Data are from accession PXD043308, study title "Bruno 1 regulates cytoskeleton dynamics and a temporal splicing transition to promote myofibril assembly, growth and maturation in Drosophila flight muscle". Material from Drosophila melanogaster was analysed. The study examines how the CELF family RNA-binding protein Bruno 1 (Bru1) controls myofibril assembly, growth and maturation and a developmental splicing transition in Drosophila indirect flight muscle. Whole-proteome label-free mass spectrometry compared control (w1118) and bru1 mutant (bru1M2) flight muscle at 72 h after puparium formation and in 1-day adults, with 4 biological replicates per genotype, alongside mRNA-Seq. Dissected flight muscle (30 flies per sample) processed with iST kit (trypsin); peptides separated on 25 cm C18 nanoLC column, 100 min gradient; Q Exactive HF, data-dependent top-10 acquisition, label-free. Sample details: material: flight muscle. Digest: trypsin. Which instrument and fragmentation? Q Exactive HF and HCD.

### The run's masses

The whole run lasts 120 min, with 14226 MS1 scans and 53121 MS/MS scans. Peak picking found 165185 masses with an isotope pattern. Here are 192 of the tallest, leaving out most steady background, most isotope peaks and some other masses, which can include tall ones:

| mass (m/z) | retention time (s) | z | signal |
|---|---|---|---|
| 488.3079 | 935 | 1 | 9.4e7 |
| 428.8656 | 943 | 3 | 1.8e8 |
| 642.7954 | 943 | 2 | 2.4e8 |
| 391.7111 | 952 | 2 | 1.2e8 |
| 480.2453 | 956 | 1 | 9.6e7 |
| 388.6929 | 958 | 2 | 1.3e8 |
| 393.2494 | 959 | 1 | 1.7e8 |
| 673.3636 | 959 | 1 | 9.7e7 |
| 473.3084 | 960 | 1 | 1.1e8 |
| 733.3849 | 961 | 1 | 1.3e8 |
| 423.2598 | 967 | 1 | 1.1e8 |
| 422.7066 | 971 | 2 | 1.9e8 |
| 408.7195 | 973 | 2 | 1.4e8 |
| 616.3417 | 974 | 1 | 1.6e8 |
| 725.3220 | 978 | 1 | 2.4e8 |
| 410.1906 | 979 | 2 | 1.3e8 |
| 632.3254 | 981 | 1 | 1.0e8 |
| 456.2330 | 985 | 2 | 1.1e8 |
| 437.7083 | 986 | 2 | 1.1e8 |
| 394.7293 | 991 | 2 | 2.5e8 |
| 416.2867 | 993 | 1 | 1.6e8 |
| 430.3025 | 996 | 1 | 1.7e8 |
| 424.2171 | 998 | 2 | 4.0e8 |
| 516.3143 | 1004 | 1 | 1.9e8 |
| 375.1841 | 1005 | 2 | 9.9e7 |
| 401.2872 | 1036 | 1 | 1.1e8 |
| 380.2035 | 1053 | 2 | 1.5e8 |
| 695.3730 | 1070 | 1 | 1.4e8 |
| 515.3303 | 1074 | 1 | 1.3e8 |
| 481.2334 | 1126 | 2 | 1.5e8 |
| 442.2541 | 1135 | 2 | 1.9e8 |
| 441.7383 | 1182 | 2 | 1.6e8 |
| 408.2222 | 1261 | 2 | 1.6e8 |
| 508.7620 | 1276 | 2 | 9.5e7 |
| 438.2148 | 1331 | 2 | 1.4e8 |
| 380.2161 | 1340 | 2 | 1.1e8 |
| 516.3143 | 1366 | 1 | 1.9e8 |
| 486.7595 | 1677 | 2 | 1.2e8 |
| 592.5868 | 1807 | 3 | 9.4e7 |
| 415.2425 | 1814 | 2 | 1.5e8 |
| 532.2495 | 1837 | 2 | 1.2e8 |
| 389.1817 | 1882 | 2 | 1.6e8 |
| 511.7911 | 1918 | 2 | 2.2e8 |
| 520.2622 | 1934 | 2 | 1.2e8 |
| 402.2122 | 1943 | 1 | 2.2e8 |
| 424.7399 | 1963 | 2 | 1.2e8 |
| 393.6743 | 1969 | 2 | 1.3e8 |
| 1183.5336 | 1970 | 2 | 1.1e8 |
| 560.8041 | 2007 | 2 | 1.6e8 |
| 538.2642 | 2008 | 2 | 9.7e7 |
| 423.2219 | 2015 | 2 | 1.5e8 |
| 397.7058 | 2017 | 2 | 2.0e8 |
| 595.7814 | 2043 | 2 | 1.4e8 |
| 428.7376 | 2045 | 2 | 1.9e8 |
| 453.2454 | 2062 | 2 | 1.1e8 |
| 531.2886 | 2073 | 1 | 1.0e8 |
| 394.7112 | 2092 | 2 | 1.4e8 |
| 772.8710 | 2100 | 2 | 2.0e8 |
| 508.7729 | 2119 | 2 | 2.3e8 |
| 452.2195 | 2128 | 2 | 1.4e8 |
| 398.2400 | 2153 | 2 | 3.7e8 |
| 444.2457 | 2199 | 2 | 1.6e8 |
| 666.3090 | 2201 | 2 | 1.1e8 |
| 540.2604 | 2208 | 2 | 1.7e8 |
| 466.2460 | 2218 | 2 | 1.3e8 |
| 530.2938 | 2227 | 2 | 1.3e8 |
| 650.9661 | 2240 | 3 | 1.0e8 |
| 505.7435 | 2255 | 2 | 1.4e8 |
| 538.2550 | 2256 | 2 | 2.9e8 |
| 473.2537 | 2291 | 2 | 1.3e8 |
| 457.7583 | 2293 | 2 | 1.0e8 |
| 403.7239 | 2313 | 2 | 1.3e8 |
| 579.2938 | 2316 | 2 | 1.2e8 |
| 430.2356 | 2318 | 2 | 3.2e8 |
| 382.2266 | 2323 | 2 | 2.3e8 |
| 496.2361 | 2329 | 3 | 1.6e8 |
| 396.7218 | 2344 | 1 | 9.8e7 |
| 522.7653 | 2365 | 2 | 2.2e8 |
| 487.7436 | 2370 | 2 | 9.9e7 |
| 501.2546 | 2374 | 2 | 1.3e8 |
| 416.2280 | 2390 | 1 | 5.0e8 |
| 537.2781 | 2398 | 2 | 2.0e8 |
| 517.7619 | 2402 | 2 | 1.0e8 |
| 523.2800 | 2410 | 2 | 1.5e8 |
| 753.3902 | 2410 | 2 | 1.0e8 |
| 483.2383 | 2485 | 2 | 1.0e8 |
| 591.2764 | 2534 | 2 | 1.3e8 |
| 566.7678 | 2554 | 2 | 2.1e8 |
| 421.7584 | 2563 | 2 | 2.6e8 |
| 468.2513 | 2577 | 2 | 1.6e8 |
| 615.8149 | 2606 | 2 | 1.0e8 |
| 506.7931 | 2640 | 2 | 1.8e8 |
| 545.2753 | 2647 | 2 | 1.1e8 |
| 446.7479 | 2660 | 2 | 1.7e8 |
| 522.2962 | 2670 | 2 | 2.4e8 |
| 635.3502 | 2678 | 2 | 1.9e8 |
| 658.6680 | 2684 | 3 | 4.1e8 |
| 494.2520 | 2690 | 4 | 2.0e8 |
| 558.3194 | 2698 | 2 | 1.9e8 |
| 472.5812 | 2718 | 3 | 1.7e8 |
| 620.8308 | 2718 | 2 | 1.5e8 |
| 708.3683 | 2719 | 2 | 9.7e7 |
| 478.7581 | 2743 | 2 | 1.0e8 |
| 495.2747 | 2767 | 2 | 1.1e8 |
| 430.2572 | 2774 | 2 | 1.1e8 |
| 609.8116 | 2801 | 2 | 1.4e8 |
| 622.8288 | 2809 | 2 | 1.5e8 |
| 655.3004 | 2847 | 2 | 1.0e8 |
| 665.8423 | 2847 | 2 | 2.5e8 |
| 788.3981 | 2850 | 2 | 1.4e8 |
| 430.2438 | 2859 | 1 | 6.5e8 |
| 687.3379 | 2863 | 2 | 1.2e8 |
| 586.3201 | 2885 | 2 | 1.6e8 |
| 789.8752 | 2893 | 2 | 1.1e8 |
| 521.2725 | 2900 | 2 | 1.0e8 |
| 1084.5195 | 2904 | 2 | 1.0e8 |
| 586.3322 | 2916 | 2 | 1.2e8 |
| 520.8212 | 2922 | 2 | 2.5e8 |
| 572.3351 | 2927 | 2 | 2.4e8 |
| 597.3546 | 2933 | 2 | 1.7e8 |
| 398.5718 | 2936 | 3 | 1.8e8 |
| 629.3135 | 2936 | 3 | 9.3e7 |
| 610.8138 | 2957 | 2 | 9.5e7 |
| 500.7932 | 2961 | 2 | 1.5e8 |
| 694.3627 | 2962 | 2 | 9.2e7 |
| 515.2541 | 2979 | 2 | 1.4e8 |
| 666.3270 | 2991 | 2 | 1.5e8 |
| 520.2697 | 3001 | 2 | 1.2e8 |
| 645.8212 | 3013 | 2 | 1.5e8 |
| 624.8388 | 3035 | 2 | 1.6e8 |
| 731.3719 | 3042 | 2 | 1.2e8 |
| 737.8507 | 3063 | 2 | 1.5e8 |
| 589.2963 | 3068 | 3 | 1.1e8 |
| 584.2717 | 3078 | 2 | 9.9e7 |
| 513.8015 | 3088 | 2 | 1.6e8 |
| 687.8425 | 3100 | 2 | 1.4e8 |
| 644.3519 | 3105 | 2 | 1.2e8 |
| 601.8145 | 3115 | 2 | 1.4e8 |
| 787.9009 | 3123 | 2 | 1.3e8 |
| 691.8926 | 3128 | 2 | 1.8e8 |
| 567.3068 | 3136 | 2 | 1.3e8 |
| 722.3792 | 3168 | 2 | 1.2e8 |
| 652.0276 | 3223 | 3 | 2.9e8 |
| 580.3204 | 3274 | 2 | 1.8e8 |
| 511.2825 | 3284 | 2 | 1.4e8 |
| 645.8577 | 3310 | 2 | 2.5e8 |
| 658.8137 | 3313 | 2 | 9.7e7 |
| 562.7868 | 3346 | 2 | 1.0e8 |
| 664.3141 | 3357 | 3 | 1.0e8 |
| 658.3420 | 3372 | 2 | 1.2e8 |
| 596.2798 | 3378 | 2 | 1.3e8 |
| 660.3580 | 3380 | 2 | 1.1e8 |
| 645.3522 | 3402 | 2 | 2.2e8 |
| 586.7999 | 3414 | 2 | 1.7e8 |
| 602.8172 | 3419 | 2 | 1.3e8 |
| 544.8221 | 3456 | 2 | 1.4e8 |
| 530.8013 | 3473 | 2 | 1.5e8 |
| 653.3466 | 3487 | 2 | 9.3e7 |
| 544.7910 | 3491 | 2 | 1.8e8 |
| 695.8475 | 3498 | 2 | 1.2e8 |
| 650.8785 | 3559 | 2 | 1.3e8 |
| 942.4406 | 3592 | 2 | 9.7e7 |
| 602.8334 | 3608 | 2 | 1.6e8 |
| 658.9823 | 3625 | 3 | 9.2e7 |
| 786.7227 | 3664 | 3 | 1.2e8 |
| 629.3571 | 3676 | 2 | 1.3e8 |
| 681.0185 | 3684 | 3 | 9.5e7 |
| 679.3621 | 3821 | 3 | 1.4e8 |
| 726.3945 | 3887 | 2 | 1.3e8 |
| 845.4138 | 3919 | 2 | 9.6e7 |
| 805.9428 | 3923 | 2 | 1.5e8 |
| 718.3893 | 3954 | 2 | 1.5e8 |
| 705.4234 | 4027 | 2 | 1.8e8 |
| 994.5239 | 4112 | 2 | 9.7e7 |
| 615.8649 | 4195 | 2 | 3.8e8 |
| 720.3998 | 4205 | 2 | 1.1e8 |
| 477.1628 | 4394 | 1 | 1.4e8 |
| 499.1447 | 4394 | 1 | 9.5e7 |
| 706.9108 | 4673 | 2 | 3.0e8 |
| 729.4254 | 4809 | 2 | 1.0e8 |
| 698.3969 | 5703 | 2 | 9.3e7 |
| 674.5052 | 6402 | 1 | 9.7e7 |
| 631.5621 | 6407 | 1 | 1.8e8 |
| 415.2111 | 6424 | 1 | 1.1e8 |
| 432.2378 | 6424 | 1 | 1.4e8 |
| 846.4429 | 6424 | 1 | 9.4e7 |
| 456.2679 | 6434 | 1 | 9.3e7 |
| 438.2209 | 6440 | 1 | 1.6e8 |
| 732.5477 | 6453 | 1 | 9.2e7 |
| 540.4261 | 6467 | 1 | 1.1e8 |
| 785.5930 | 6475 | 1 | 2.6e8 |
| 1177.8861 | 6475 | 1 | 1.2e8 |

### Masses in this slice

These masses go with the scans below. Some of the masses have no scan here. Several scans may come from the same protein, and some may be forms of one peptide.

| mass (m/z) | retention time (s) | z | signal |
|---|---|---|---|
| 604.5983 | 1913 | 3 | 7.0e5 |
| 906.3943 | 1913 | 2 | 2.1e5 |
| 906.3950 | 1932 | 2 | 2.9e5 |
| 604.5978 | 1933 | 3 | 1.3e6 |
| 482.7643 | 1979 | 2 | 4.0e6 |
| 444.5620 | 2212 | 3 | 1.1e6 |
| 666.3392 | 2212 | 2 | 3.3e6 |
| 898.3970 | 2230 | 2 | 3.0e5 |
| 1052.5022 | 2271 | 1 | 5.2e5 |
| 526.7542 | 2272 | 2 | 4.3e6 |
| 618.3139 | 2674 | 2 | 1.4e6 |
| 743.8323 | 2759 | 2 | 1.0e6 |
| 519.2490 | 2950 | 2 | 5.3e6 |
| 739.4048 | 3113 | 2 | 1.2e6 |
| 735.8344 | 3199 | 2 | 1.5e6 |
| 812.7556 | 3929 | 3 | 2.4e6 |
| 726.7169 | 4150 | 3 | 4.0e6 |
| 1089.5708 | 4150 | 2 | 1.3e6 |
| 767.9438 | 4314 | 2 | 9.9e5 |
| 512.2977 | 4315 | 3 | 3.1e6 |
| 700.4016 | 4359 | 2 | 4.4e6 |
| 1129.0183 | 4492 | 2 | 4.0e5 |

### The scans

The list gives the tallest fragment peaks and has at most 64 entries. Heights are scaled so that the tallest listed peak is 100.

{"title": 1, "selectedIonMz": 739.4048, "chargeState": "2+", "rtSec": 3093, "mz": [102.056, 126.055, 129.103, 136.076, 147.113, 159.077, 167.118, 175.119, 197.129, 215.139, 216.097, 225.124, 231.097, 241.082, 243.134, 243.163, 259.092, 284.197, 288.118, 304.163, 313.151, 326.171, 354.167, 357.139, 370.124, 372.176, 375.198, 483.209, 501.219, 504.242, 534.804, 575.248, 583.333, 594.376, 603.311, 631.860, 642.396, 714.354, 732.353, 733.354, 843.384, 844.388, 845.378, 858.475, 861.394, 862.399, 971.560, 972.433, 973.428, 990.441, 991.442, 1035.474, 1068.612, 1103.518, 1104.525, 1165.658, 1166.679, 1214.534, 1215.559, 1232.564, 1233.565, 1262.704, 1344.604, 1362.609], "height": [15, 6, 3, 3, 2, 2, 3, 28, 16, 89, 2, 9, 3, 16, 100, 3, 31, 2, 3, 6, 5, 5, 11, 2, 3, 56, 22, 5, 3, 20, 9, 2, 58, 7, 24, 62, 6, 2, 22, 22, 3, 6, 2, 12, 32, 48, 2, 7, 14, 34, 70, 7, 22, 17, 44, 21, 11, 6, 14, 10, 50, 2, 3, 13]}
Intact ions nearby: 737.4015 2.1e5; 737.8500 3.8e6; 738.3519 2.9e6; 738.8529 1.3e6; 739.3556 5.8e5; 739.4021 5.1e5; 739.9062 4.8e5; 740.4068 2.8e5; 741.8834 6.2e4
Fragment assignments: {"y12++": 631.860, "y11++": 583.333, "y1": 175.119, "y10": 1068.612, "y11": 1165.658, "imm. E": 102.056, "y8": 858.475, "y10++": 534.804, "y6": 642.396, "b4": 313.151, "b3": 216.097, "y9": 971.560, "y12": 1262.704}
Ranking:
#1 SGAPPPLSEGPIISR [99%]
From: Protein Obscurin (Obsc, A8DYP0)
Looks chimeric with: IEELEEEVEAER, 2+, precursor 737.85. Ions: b2 243.134, y2 304.163, b3 372.176, y3 375.198, y4 504.242, y5 603.311, y6 732.353, y7 861.394, y8 990.441, y9 1103.518, y10 1232.564

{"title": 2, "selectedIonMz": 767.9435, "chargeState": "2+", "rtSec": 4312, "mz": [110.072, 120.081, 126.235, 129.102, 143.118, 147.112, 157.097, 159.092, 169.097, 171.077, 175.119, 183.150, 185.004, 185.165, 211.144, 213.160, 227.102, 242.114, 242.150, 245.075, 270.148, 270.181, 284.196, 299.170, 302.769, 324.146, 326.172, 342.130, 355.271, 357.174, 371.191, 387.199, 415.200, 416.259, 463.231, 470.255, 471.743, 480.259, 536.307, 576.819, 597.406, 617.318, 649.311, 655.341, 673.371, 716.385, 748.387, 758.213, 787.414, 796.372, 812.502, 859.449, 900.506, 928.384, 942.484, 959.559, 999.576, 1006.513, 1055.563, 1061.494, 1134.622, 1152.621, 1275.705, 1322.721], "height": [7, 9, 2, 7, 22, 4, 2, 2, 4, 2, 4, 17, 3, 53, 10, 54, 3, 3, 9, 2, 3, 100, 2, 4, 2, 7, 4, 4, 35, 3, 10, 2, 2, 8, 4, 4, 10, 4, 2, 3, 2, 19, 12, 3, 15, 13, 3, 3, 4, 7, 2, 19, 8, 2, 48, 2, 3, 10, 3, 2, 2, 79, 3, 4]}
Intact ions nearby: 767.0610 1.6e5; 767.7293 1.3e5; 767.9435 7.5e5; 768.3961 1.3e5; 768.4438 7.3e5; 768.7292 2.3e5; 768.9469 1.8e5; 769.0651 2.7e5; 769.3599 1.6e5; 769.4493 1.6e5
Fragment assignments: {"b3": 270.181, "y9": 1152.621, "b2": 213.160, "a2": 185.165, "y7": 942.484, "y4": 617.318, "int. IP-CO": 183.150, "y5": 716.385, "int. PEVHW": 649.311, "int. IP": 211.144, "y7++": 471.743, "imm. F": 120.081, "y1-H2O": 129.102, "int. PEVHWF": 796.372, "int. HW": 324.146, "imm. H": 110.072, "int. PEV": 326.172, "y3-NH3": 463.231, "y11": 1322.721, "y3": 480.259, "y1": 147.112, "int. PE": 227.102, "y9++": 576.819, "y8": 1055.563, "int. PLPEV": 536.307, "imm. W": 159.092, "int. VG": 157.097}
Ranking:
#1 LVGIPLPEVHWFK [99%]
From: Protein Obscurin (Obsc, A8DYP0)

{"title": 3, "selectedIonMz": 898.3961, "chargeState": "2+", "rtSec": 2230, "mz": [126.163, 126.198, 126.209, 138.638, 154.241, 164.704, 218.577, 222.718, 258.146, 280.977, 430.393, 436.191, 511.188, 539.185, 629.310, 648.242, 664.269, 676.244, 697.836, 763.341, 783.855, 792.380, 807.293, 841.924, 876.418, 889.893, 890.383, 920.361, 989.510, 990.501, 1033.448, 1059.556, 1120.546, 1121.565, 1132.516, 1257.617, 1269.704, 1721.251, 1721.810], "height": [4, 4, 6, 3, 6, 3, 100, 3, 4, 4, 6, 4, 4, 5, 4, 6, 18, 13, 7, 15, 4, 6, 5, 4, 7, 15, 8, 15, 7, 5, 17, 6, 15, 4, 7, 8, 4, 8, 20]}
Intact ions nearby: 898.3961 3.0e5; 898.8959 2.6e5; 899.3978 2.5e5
Fragment assignments: {"y5": 664.269, "b9": 1033.448, "y6": 763.341, "parent-NH3++": 889.893, "b8": 920.361, "y9": 1120.546, "b6": 676.244, "y10": 1257.617, "y11++": 697.836, "y8": 989.510, "y7": 876.418, "b10": 1132.516, "b7": 807.293, "b5": 539.185, "y13++": 783.855, "y3": 436.191, "a5": 511.188, "y2-H2O": 258.146, "y10++": 629.310}
Ranking:
#1 NDGDHHMLIVNNC(cam)EK [99%]
From: Protein Obscurin (Obsc, A8DYP0)

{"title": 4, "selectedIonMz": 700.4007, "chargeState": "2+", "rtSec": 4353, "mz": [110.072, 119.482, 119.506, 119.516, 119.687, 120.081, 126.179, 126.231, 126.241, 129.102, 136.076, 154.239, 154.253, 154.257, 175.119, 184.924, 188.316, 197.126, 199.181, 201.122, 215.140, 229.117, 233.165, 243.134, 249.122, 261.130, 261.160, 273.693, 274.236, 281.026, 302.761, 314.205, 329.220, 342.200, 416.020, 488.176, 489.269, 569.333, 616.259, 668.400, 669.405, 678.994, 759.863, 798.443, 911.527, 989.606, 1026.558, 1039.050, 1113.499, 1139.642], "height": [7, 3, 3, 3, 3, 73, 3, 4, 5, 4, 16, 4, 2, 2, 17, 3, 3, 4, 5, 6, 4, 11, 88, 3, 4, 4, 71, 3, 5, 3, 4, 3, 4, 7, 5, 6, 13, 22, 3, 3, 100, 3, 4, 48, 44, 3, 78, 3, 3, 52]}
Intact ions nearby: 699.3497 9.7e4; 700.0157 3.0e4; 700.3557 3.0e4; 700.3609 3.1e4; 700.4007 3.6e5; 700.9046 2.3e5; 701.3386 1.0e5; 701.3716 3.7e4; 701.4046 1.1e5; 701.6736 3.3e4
Fragment assignments: {"y6": 669.405, "a2": 233.165, "y9": 1026.558, "imm. F": 120.081, "b2": 261.160, "y10": 1139.642, "y7": 798.443, "y8": 911.527, "y1": 175.119, "b4": 489.269, "int. ID": 229.117, "int. LID": 342.200, "int. ID-CO": 201.122, "int. IE-CO": 215.140, "int. IE": 243.134}
Ranking:
#1 FLIDIEPNGLLR [99%]
From: Protein Obscurin (Obsc, A8DYP0)

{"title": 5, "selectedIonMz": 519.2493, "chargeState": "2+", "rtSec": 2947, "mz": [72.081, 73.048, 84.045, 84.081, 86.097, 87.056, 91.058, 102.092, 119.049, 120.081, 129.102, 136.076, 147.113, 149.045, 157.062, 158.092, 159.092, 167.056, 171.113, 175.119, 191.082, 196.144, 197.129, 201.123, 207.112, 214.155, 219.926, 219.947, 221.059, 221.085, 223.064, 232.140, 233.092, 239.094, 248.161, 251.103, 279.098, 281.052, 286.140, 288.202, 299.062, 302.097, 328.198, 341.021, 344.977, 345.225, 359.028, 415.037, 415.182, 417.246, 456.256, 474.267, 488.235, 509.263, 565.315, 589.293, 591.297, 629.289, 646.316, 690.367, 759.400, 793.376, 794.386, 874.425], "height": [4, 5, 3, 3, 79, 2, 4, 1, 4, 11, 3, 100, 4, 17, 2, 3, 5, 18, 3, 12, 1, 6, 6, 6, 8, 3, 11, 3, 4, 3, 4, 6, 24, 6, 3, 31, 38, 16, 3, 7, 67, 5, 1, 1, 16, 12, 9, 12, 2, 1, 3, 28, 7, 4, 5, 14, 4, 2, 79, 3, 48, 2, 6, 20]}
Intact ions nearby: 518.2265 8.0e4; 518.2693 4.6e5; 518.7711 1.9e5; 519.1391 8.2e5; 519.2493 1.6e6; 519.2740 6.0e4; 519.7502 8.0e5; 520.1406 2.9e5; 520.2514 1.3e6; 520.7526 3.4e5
Fragment assignments: {"imm. Y": 136.076, "imm. L/I": 86.097, "y6": 646.316, "y7": 759.400, "b2": 279.098, "a2": 251.103, "y4": 474.267, "y8": 874.425, "y5": 589.293, "y1": 175.119, "y3": 345.225, "y2": 232.140, "int. GDE": 302.097, "int. DIG": 286.140, "int. IG": 171.113, "imm. E-H2O": 84.045, "y1-NH3": 158.092, "y4-H2O": 456.256, "int. IGDE": 415.182, "y6-NH3": 629.289, "y3-NH3": 328.198}
Ranking:
#1 YDIGDELGR [80%]
#2 YDLGDEIGR [20%]
The sequence fits with Ile and with Leu.
From: Protein Obscurin (Obsc, A8DYP0)

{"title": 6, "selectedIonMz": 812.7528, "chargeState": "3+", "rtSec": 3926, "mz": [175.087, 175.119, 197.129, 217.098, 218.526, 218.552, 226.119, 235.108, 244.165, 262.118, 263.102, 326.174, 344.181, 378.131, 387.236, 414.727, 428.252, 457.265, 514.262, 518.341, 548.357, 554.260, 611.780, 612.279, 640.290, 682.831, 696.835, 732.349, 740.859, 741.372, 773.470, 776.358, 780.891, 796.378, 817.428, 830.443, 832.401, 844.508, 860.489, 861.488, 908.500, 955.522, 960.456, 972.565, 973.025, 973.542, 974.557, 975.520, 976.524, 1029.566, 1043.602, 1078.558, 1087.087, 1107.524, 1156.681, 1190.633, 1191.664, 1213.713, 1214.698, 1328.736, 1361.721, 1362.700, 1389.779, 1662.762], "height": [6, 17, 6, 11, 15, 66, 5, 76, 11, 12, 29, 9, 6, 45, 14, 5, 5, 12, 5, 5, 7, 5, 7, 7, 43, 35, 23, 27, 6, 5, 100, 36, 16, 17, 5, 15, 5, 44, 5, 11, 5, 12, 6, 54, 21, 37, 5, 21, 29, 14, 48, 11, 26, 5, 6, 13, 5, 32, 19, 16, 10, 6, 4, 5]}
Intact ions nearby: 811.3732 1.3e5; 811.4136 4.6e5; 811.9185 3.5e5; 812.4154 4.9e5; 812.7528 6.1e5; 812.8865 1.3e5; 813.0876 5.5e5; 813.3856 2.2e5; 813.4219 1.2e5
Fragment assignments: {"y6": 773.470, "a2": 235.108, "y8": 972.565, "y9": 1043.602, "b3": 378.131, "y7": 844.508, "b11++": 640.290, "b6": 776.358, "y11": 1213.713, "b2": 263.102, "b13++": 732.349, "y19++": 1087.087, "b12++": 696.835, "y17++": 973.025, "y1": 175.119, "b14++": 796.378, "y12": 1328.736, "y15++": 830.443, "y18++": 1029.566, "y6++": 387.236, "y19-NH3++": 1078.558, "b10++ isotope": 612.279, "y4": 548.357, "b10++": 611.780, "y10": 1156.681, "b9++": 554.260, "y16++": 908.500, "int. PQ": 226.119, "b9": 1107.524, "int. DIER": 514.262}
Ranking:
#1 DFDIERPPHDGLAQAPQFLLR as its M+1 isotope [99%]
From: Protein Obscurin (Obsc, A8DYP0)

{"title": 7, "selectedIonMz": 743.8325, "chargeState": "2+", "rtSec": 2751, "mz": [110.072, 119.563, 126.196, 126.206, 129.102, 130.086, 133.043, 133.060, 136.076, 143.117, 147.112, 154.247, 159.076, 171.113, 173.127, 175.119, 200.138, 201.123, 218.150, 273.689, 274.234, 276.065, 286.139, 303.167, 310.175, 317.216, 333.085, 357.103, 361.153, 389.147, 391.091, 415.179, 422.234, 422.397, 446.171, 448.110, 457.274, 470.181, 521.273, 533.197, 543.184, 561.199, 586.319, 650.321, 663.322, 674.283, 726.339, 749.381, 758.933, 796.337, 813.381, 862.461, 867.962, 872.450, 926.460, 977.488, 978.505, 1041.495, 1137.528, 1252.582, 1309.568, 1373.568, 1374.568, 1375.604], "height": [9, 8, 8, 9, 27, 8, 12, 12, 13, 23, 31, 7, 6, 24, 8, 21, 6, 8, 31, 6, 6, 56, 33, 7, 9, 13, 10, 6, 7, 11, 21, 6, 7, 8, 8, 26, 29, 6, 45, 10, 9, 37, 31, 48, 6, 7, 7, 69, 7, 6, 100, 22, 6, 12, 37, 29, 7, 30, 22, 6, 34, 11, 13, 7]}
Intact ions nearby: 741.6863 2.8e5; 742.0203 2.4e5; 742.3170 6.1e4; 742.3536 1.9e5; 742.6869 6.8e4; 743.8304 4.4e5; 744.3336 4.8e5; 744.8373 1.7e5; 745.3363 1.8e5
Fragment assignments: {"y7": 813.381, "y7-CH4SO": 749.381, "int. DC(cam)": 276.065, "y6": 650.321, "y5": 521.273, "b5": 561.199, "y8": 926.460, "y12-CH4SO": 1309.568, "b3": 286.139, "y1": 147.112, "y6-CH4SO": 586.319, "y2": 218.150, "y9": 1041.495, "y5-CH4SO": 457.274, "y9-CH4SO": 977.488, "y1-H2O": 129.102, "int. GDC(cam)D": 448.110, "b2": 171.113, "a2": 143.117, "y8-CH4SO": 862.461, "y10-CH4SO": 1137.528, "int. DC(cam)D": 391.091, "imm. Y": 136.076, "y12 isotope": 1374.568, "y3": 317.216, "imm. C(cam)": 133.043, "int. C(cam)DI": 389.147, "y12": 1373.568, "int. GDC(cam)": 333.085, "b5-H2O": 543.184, "y2-NH3": 201.123, "b4": 446.171, "y1-NH3": 130.086, "b6": 674.283, "y2-H2O": 200.138}
Ranking:
#1 IGDC(cam)DIYEGM(ox)VAK [99%]
From: Protein Obscurin (Obsc, A8DYP0)

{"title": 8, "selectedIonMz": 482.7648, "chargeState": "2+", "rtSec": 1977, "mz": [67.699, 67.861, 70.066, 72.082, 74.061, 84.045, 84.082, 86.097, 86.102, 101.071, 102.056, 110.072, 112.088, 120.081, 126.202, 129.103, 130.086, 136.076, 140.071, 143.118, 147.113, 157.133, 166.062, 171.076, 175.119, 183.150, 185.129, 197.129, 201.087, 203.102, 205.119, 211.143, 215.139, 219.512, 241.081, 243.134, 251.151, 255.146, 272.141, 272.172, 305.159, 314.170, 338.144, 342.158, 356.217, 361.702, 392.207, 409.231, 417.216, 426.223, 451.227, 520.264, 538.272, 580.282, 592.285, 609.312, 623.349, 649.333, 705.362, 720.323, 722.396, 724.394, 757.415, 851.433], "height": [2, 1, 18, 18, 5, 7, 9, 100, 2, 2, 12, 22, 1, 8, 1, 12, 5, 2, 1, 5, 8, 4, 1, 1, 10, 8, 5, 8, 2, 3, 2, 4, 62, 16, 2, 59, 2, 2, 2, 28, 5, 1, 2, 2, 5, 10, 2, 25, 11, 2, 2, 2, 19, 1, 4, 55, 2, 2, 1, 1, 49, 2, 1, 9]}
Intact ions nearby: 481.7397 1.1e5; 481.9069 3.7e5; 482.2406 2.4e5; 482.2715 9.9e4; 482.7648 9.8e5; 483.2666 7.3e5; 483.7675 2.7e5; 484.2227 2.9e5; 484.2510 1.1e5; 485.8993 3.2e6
Fragment assignments: {"imm. L/I": 86.097, "a2": 215.139, "b2": 243.134, "y5": 609.312, "y6": 722.396, "y2": 272.172, "y3": 409.231, "imm. H": 110.072, "y4": 538.272, "imm. P": 70.066, "imm. E": 102.056, "y7-H2O++": 417.216, "y6++": 361.702, "y1": 175.119, "y7": 851.433, "imm. E-H2O": 84.045, "int. IA": 185.129, "y5++": 305.159, "b3": 356.217, "int. IA-CO": 157.133, "y5-NH3": 592.285, "int. IAEH": 451.227, "y2-NH3": 255.146, "y7++": 426.223, "y3-NH3": 392.207, "int. AE": 201.087, "int. AEH": 338.144, "y4-H2O": 520.264, "imm. R-NH3": 112.088, "int. EIA": 314.170, "y6-NH3": 705.362}
Ranking:
#1 LEIAEHPR [99%]
From: Protein Obscurin (Obsc, A8DYP0)

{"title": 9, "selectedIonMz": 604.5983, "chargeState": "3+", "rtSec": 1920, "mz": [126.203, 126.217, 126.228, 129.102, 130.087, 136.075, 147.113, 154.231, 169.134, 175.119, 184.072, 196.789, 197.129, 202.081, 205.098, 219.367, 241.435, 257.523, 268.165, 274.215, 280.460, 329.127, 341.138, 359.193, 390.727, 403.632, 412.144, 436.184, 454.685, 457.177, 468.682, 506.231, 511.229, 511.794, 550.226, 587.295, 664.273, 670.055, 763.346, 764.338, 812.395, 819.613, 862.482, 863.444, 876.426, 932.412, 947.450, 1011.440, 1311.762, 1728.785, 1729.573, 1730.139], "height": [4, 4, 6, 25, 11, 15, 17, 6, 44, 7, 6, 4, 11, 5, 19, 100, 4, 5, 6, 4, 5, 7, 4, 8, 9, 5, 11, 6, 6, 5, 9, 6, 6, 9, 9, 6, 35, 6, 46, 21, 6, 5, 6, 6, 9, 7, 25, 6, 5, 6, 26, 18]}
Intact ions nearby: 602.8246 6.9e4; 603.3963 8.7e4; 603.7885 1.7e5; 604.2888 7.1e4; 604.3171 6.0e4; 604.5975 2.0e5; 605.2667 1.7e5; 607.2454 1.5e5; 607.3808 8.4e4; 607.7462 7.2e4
Compared with scan 3, this peptide measures about 16.00 Da heavier. Recurring here: scan 3's y3, y5, y6 and y7.
Fragment assignments: {"y6": 763.346, "y5": 664.273, "y1-H2O": 129.102, "y1": 147.113, "b7++": 412.144, "y1-NH3": 130.087, "b8++": 468.682, "y4": 550.226, "y7": 876.426, "y3": 436.184, "b7-NH3++": 403.632, "a2": 202.081}
Ranking:
#1 NDGDHHM(ox)LIVNNC(cam)EK [99%]
From: Protein Obscurin (Obsc, A8DYP0)

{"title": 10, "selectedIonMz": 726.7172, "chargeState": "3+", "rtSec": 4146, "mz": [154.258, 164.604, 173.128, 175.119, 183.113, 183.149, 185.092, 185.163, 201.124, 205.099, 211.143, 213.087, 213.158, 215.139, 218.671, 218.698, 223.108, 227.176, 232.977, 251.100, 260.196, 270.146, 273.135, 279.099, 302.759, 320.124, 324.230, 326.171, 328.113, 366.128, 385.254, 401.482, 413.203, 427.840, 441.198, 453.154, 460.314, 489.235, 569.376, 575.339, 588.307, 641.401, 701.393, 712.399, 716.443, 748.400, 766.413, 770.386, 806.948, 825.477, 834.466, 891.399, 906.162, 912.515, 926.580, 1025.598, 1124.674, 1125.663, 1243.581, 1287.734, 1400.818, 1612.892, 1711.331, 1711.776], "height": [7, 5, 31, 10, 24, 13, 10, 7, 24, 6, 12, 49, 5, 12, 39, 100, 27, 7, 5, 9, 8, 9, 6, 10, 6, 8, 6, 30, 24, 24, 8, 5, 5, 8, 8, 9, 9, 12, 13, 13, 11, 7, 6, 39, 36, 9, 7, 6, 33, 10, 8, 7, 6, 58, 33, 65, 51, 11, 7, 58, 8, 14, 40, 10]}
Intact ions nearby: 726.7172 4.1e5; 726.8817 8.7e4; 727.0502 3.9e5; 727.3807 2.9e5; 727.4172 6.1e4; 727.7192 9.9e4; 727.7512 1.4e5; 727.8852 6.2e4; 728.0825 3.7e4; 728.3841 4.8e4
Fragment assignments: {"y9": 1025.598, "y11": 1287.734, "y8": 912.515, "y10": 1124.674, "y6": 712.399, "y14++": 806.948, "a2": 173.128, "int. PDI": 326.171, "int. DPD": 328.113, "b2": 201.124, "b2-H2O": 183.113, "int. SYD": 366.128, "y14": 1612.892, "y5": 575.339, "int. PDIY": 489.235, "y7": 825.477, "y4": 460.314, "b3-H2O": 270.146, "y2": 260.196, "int. DPDI": 441.198, "y12": 1400.818, "b8": 891.399}
Ranking:
#1 ISSYDPDIYVLSIHDSIIK [99%]
From: Protein Obscurin (Obsc, A8DYP0)

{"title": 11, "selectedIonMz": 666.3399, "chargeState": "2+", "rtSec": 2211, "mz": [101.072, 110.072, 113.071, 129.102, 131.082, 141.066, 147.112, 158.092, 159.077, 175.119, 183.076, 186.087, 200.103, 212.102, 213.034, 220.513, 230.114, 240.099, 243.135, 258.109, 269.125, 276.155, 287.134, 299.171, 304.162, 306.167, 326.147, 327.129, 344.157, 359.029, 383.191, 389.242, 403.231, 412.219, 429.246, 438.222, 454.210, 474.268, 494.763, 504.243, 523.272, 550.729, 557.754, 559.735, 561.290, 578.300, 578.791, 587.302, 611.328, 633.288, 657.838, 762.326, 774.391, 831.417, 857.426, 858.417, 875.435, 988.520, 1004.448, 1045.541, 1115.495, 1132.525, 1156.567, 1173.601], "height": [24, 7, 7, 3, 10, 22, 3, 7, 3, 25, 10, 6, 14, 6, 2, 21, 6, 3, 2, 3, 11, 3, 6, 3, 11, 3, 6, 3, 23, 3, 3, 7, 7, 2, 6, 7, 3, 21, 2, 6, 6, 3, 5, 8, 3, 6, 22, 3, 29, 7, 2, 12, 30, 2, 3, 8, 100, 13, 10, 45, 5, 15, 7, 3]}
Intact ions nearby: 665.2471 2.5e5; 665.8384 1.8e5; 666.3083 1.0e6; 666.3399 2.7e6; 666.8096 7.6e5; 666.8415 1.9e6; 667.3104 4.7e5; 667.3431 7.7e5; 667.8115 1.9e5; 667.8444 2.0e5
Fragment assignments: {"y7": 875.435, "y9": 1045.541, "y6": 774.391, "y5": 611.328, "y1": 175.119, "imm. Q": 101.072, "b4": 344.157, "b2-H2O": 141.066, "y10-NH3++": 578.791, "y4": 474.268, "y8": 988.520, "y2": 304.162, "b3-H2O": 269.125, "a2": 131.082, "b8": 858.417, "y10-NH3": 1156.567, "y7++": 438.222, "y3": 403.231, "y1-NH3": 158.092, "imm. H": 110.072, "b4-H2O": 326.147, "int. QG": 186.087, "b3": 287.134, "y10-H2O++": 578.300, "y9++": 523.272, "int. TQ": 230.114, "int. TQ-H2O": 212.102, "b4-NH3": 327.129, "b2": 159.077, "y10": 1173.601, "y7-H2O": 857.426, "int. QGI": 299.171, "y10++": 587.302, "y8++": 494.763}
Ranking:
#1 GTQGITYHAVER [99%]
From: Protein Obscurin (Obsc, A8DYP0)
Looks chimeric with: AQQELEEAEER, 2+, precursor 666.31. Ions: b2 200.103, y4 504.243, y5 633.288, y6 762.326, y8 1004.448

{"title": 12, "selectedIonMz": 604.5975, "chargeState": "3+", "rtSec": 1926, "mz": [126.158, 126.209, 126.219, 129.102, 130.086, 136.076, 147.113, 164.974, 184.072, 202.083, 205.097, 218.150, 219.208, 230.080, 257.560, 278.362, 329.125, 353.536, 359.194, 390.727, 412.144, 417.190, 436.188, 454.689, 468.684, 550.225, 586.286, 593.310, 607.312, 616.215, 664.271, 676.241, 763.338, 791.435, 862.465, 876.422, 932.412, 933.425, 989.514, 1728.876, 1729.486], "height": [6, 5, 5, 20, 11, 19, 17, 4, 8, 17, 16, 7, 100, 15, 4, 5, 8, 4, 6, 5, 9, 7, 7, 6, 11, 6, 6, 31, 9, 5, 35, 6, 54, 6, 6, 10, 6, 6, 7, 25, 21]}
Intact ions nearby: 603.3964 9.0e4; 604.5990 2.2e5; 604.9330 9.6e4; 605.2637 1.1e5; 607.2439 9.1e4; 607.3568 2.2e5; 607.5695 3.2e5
Same precursor as scan 9 and at about the same time. Shared peaks include that scan's b7++, b8++, y1, y3, y4, y5, y6 and y7.
Fragment assignments: {"y6": 763.338, "y5": 664.271, "y1-H2O": 129.102, "y1": 147.113, "a2": 202.083, "b2": 230.080, "y1-NH3": 130.086, "b8++": 468.684, "y7": 876.422, "b7++": 412.144, "y3": 436.188, "y8": 989.514, "y4": 550.225, "b6": 676.241}
Ranking:
#1 NDGDHHM(ox)LIVNNC(cam)EK [99%]
From: Protein Obscurin (Obsc, A8DYP0)

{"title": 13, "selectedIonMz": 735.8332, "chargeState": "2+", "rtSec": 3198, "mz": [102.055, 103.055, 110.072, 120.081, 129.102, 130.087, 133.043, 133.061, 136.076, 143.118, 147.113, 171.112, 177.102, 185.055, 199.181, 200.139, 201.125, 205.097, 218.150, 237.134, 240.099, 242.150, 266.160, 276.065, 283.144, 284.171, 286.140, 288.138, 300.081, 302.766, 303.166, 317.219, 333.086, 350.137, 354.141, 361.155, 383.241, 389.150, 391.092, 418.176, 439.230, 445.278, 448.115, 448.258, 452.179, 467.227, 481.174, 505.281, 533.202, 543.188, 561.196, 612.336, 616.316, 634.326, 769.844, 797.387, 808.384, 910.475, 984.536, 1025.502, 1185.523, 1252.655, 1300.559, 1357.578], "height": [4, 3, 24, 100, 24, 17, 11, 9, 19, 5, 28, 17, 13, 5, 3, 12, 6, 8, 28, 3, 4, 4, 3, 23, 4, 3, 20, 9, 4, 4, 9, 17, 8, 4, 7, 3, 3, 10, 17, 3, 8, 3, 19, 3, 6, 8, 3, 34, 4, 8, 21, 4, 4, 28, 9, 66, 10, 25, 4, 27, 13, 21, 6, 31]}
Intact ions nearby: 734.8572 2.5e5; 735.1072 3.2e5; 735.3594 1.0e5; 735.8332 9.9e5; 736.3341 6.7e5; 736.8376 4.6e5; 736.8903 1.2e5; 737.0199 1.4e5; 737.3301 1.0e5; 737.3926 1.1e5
Relative to scan 7, the neutral mass is about 16.00 Da lighter. The peaks in common include that scan's b2, b3, b5, y1, y2 and y3. Shifted by that mass: scan 7's y5 to 505.281, y6 to 634.326, y7 to 797.387, y8 to 910.475, y9 to 1025.502.
Fragment assignments: {"y7": 797.387, "y5": 505.281, "y12": 1357.578, "y6": 634.326, "y1": 147.113, "y2": 218.150, "y9": 1025.502, "y8": 910.475, "y1-H2O": 129.102, "int. DC(cam)": 276.065, "b5": 561.196, "b3": 286.140, "imm. Y": 136.076, "int. GDC(cam)D": 448.115, "int. DC(cam)D": 391.092, "y1-NH3": 130.087, "b2": 171.112, "y3": 317.219, "y10": 1185.523, "y2-H2O": 200.139, "imm. C(cam)": 133.043, "int. C(cam)DI": 389.150, "int. GMV": 288.138, "b5-H2O": 543.188, "int. GDC(cam)": 333.086, "y2-NH3": 201.125, "y11": 1300.559, "a2": 143.118, "a5": 533.202, "y6-H2O": 616.316, "int. YEG": 350.137, "imm. E": 102.055, "int. YEGM": 481.174, "y4": 448.258}
Ranking:
#1 IGDC(cam)DIYEGMVAK [99%]
From: Protein Obscurin (Obsc, A8DYP0)

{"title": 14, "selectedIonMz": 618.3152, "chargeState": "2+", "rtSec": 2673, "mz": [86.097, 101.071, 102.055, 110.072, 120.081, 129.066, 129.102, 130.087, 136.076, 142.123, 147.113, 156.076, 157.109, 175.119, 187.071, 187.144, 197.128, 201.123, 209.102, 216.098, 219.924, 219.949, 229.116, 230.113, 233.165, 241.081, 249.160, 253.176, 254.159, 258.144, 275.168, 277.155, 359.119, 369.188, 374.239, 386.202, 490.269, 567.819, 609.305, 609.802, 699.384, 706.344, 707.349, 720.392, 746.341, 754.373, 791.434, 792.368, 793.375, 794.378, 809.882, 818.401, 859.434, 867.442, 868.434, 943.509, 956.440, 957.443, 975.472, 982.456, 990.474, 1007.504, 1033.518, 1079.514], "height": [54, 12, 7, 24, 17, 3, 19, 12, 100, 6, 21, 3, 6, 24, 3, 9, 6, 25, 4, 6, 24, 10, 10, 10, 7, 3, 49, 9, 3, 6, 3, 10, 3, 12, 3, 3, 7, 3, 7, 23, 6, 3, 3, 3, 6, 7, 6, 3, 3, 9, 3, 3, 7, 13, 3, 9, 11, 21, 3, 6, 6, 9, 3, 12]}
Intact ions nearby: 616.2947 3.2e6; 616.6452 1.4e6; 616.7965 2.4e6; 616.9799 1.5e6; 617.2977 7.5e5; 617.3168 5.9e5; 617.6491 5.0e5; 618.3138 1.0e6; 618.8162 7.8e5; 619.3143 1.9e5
Fragment assignments: {"imm. L/I": 86.097, "y1": 175.119, "parent-NH3++": 609.802, "imm. F": 120.081, "y7": 867.442, "b3": 369.188, "y9": 1079.514, "b7": 859.434, "parent-H2O++": 609.305, "imm. E": 102.055, "y1-H2O": 157.109, "b8": 990.474, "y8": 982.456, "b6": 746.341, "y6-H2O": 720.392, "b2": 254.159}
Ranking:
#1 RPDETFIMAR [99%]
From: Protein Obscurin (Obsc, A8DYP0)

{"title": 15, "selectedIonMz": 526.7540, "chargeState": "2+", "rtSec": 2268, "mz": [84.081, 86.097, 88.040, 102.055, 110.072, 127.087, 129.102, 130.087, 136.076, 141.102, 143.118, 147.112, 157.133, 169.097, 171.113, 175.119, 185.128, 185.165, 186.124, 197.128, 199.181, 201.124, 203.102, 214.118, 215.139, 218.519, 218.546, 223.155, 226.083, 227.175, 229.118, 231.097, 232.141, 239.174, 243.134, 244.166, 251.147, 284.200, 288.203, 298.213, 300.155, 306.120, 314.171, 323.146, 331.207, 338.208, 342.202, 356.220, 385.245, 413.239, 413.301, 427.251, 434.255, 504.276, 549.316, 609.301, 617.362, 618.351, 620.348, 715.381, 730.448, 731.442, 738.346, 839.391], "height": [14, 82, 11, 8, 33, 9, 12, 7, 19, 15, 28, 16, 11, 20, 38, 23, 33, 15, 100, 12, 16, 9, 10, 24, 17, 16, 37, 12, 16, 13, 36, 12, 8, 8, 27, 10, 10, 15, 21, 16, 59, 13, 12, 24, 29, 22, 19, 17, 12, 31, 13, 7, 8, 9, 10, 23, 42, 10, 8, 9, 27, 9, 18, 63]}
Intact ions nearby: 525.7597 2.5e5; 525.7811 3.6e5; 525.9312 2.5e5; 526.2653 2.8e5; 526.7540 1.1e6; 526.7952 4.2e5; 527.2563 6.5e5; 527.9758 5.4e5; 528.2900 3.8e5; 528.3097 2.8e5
Fragment assignments: {"a2": 186.124, "y7": 839.391, "y3": 331.207, "b2": 214.118, "y1": 175.119, "y5": 609.301, "imm. Y": 136.076, "y6": 738.346, "imm. D": 88.040, "imm. E": 102.055, "y2": 232.141}
Ranking:
#1 NVTEYDVGR [99%]
From: Protein Obscurin (Obsc, A8DYP0)
Looks chimeric with: ANHIISEIR, 2+, precursor 526.80. Ions: y2 288.203, b3 323.146, y4 504.276, b5 549.316, y5 617.362, y6 730.448

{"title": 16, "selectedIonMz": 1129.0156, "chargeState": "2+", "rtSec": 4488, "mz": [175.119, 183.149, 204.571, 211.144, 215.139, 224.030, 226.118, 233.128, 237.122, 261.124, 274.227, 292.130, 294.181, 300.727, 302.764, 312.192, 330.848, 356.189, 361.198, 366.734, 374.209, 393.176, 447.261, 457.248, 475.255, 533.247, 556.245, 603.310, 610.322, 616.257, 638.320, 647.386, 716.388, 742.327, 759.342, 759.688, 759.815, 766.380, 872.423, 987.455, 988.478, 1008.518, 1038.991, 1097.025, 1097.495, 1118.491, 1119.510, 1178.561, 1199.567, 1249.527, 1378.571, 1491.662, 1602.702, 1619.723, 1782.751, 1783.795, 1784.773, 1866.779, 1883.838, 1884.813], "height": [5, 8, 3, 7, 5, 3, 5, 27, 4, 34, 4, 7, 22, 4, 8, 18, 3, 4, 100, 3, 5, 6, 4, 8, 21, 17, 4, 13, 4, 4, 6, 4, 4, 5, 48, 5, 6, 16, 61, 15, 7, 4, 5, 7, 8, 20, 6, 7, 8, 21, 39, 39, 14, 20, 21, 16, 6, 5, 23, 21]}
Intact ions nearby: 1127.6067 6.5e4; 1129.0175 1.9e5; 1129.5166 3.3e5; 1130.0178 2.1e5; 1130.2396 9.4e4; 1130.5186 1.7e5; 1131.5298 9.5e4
Fragment assignments: {"y2": 361.198, "y7": 872.423, "y6": 759.342, "y11": 1378.571, "y12": 1491.662, "b2": 261.124, "a2": 233.128, "y15": 1883.838, "int. PIT-H2O": 294.181, "y10": 1249.527, "b4": 475.255, "y9": 1118.491, "y13": 1619.723, "int. PIT": 312.192, "y4": 533.247, "b6": 766.380, "y8": 987.455, "y13-NH3": 1602.702, "int. PITYQ": 603.310, "int. PI-CO": 183.149, "b4-H2O": 457.248, "int. YQ": 292.130, "int. PI": 211.144, "int. TYQ": 393.176, "b5": 638.320, "b3": 374.209, "int. IT": 215.139, "y1": 175.119, "a5": 610.322, "b8": 1008.518, "y10-H2O++": 616.257, "a4": 447.261}
Ranking:
#1 YPITYQIEMMDLPEGDWR [99%]
From: Protein Obscurin (Obsc, A8DYP0)

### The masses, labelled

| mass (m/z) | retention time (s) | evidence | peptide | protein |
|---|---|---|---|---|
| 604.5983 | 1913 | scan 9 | NDGDHHM(ox)LIVNNC(cam)EK | Obsc |
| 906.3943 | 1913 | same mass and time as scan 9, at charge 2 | NDGDHHM(ox)LIVNNC(cam)EK | Obsc |
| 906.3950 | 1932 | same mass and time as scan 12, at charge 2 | NDGDHHM(ox)LIVNNC(cam)EK | Obsc |
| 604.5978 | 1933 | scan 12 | NDGDHHM(ox)LIVNNC(cam)EK | Obsc |
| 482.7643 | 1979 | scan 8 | LEIAEHPR | Obsc |
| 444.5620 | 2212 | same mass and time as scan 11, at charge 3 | GTQGITYHAVER | Obsc |
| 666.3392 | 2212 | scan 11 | GTQGITYHAVER | Obsc |
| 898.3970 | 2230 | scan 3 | NDGDHHMLIVNNC(cam)EK | Obsc |
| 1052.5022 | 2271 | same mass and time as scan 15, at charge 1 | NVTEYDVGR | Obsc |
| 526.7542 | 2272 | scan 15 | NVTEYDVGR | Obsc |
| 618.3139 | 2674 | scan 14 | RPDETFIMAR | Obsc |
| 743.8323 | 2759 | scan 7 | IGDC(cam)DIYEGM(ox)VAK | Obsc |
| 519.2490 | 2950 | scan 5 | YDIGDELGR (I or L uncertain) | Obsc |
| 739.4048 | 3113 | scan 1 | SGAPPPLSEGPIISR | Obsc |
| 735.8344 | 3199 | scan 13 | IGDC(cam)DIYEGMVAK | Obsc |
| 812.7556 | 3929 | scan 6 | DFDIERPPHDGLAQAPQFLLR as its M+1 isotope | Obsc |
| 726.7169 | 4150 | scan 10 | ISSYDPDIYVLSIHDSIIK | Obsc |
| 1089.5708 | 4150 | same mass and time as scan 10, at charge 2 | ISSYDPDIYVLSIHDSIIK | Obsc |
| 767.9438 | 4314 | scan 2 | LVGIPLPEVHWFK | Obsc |
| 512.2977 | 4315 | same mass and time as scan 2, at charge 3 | LVGIPLPEVHWFK | Obsc |
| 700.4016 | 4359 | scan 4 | FLIDIEPNGLLR | Obsc |
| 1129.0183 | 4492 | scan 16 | YPITYQIEMMDLPEGDWR | Obsc |

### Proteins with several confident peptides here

- Scans 1, 2, 3, 4, 5, 6, 7, 8, 9, 10, 11, 12, 13, 14, 15 and 16: 13 peptides of Protein Obscurin (Obsc, A8DYP0). These scans cover residues 2665-2679, 2723-2735, 2763-2774, 2779-2787, 2830-2844, 2864-2881, 2957-2977, 3061-3068, 3072-3081, 3090-3102, 3115-3133 and 3186-3206 of its 4218 residues.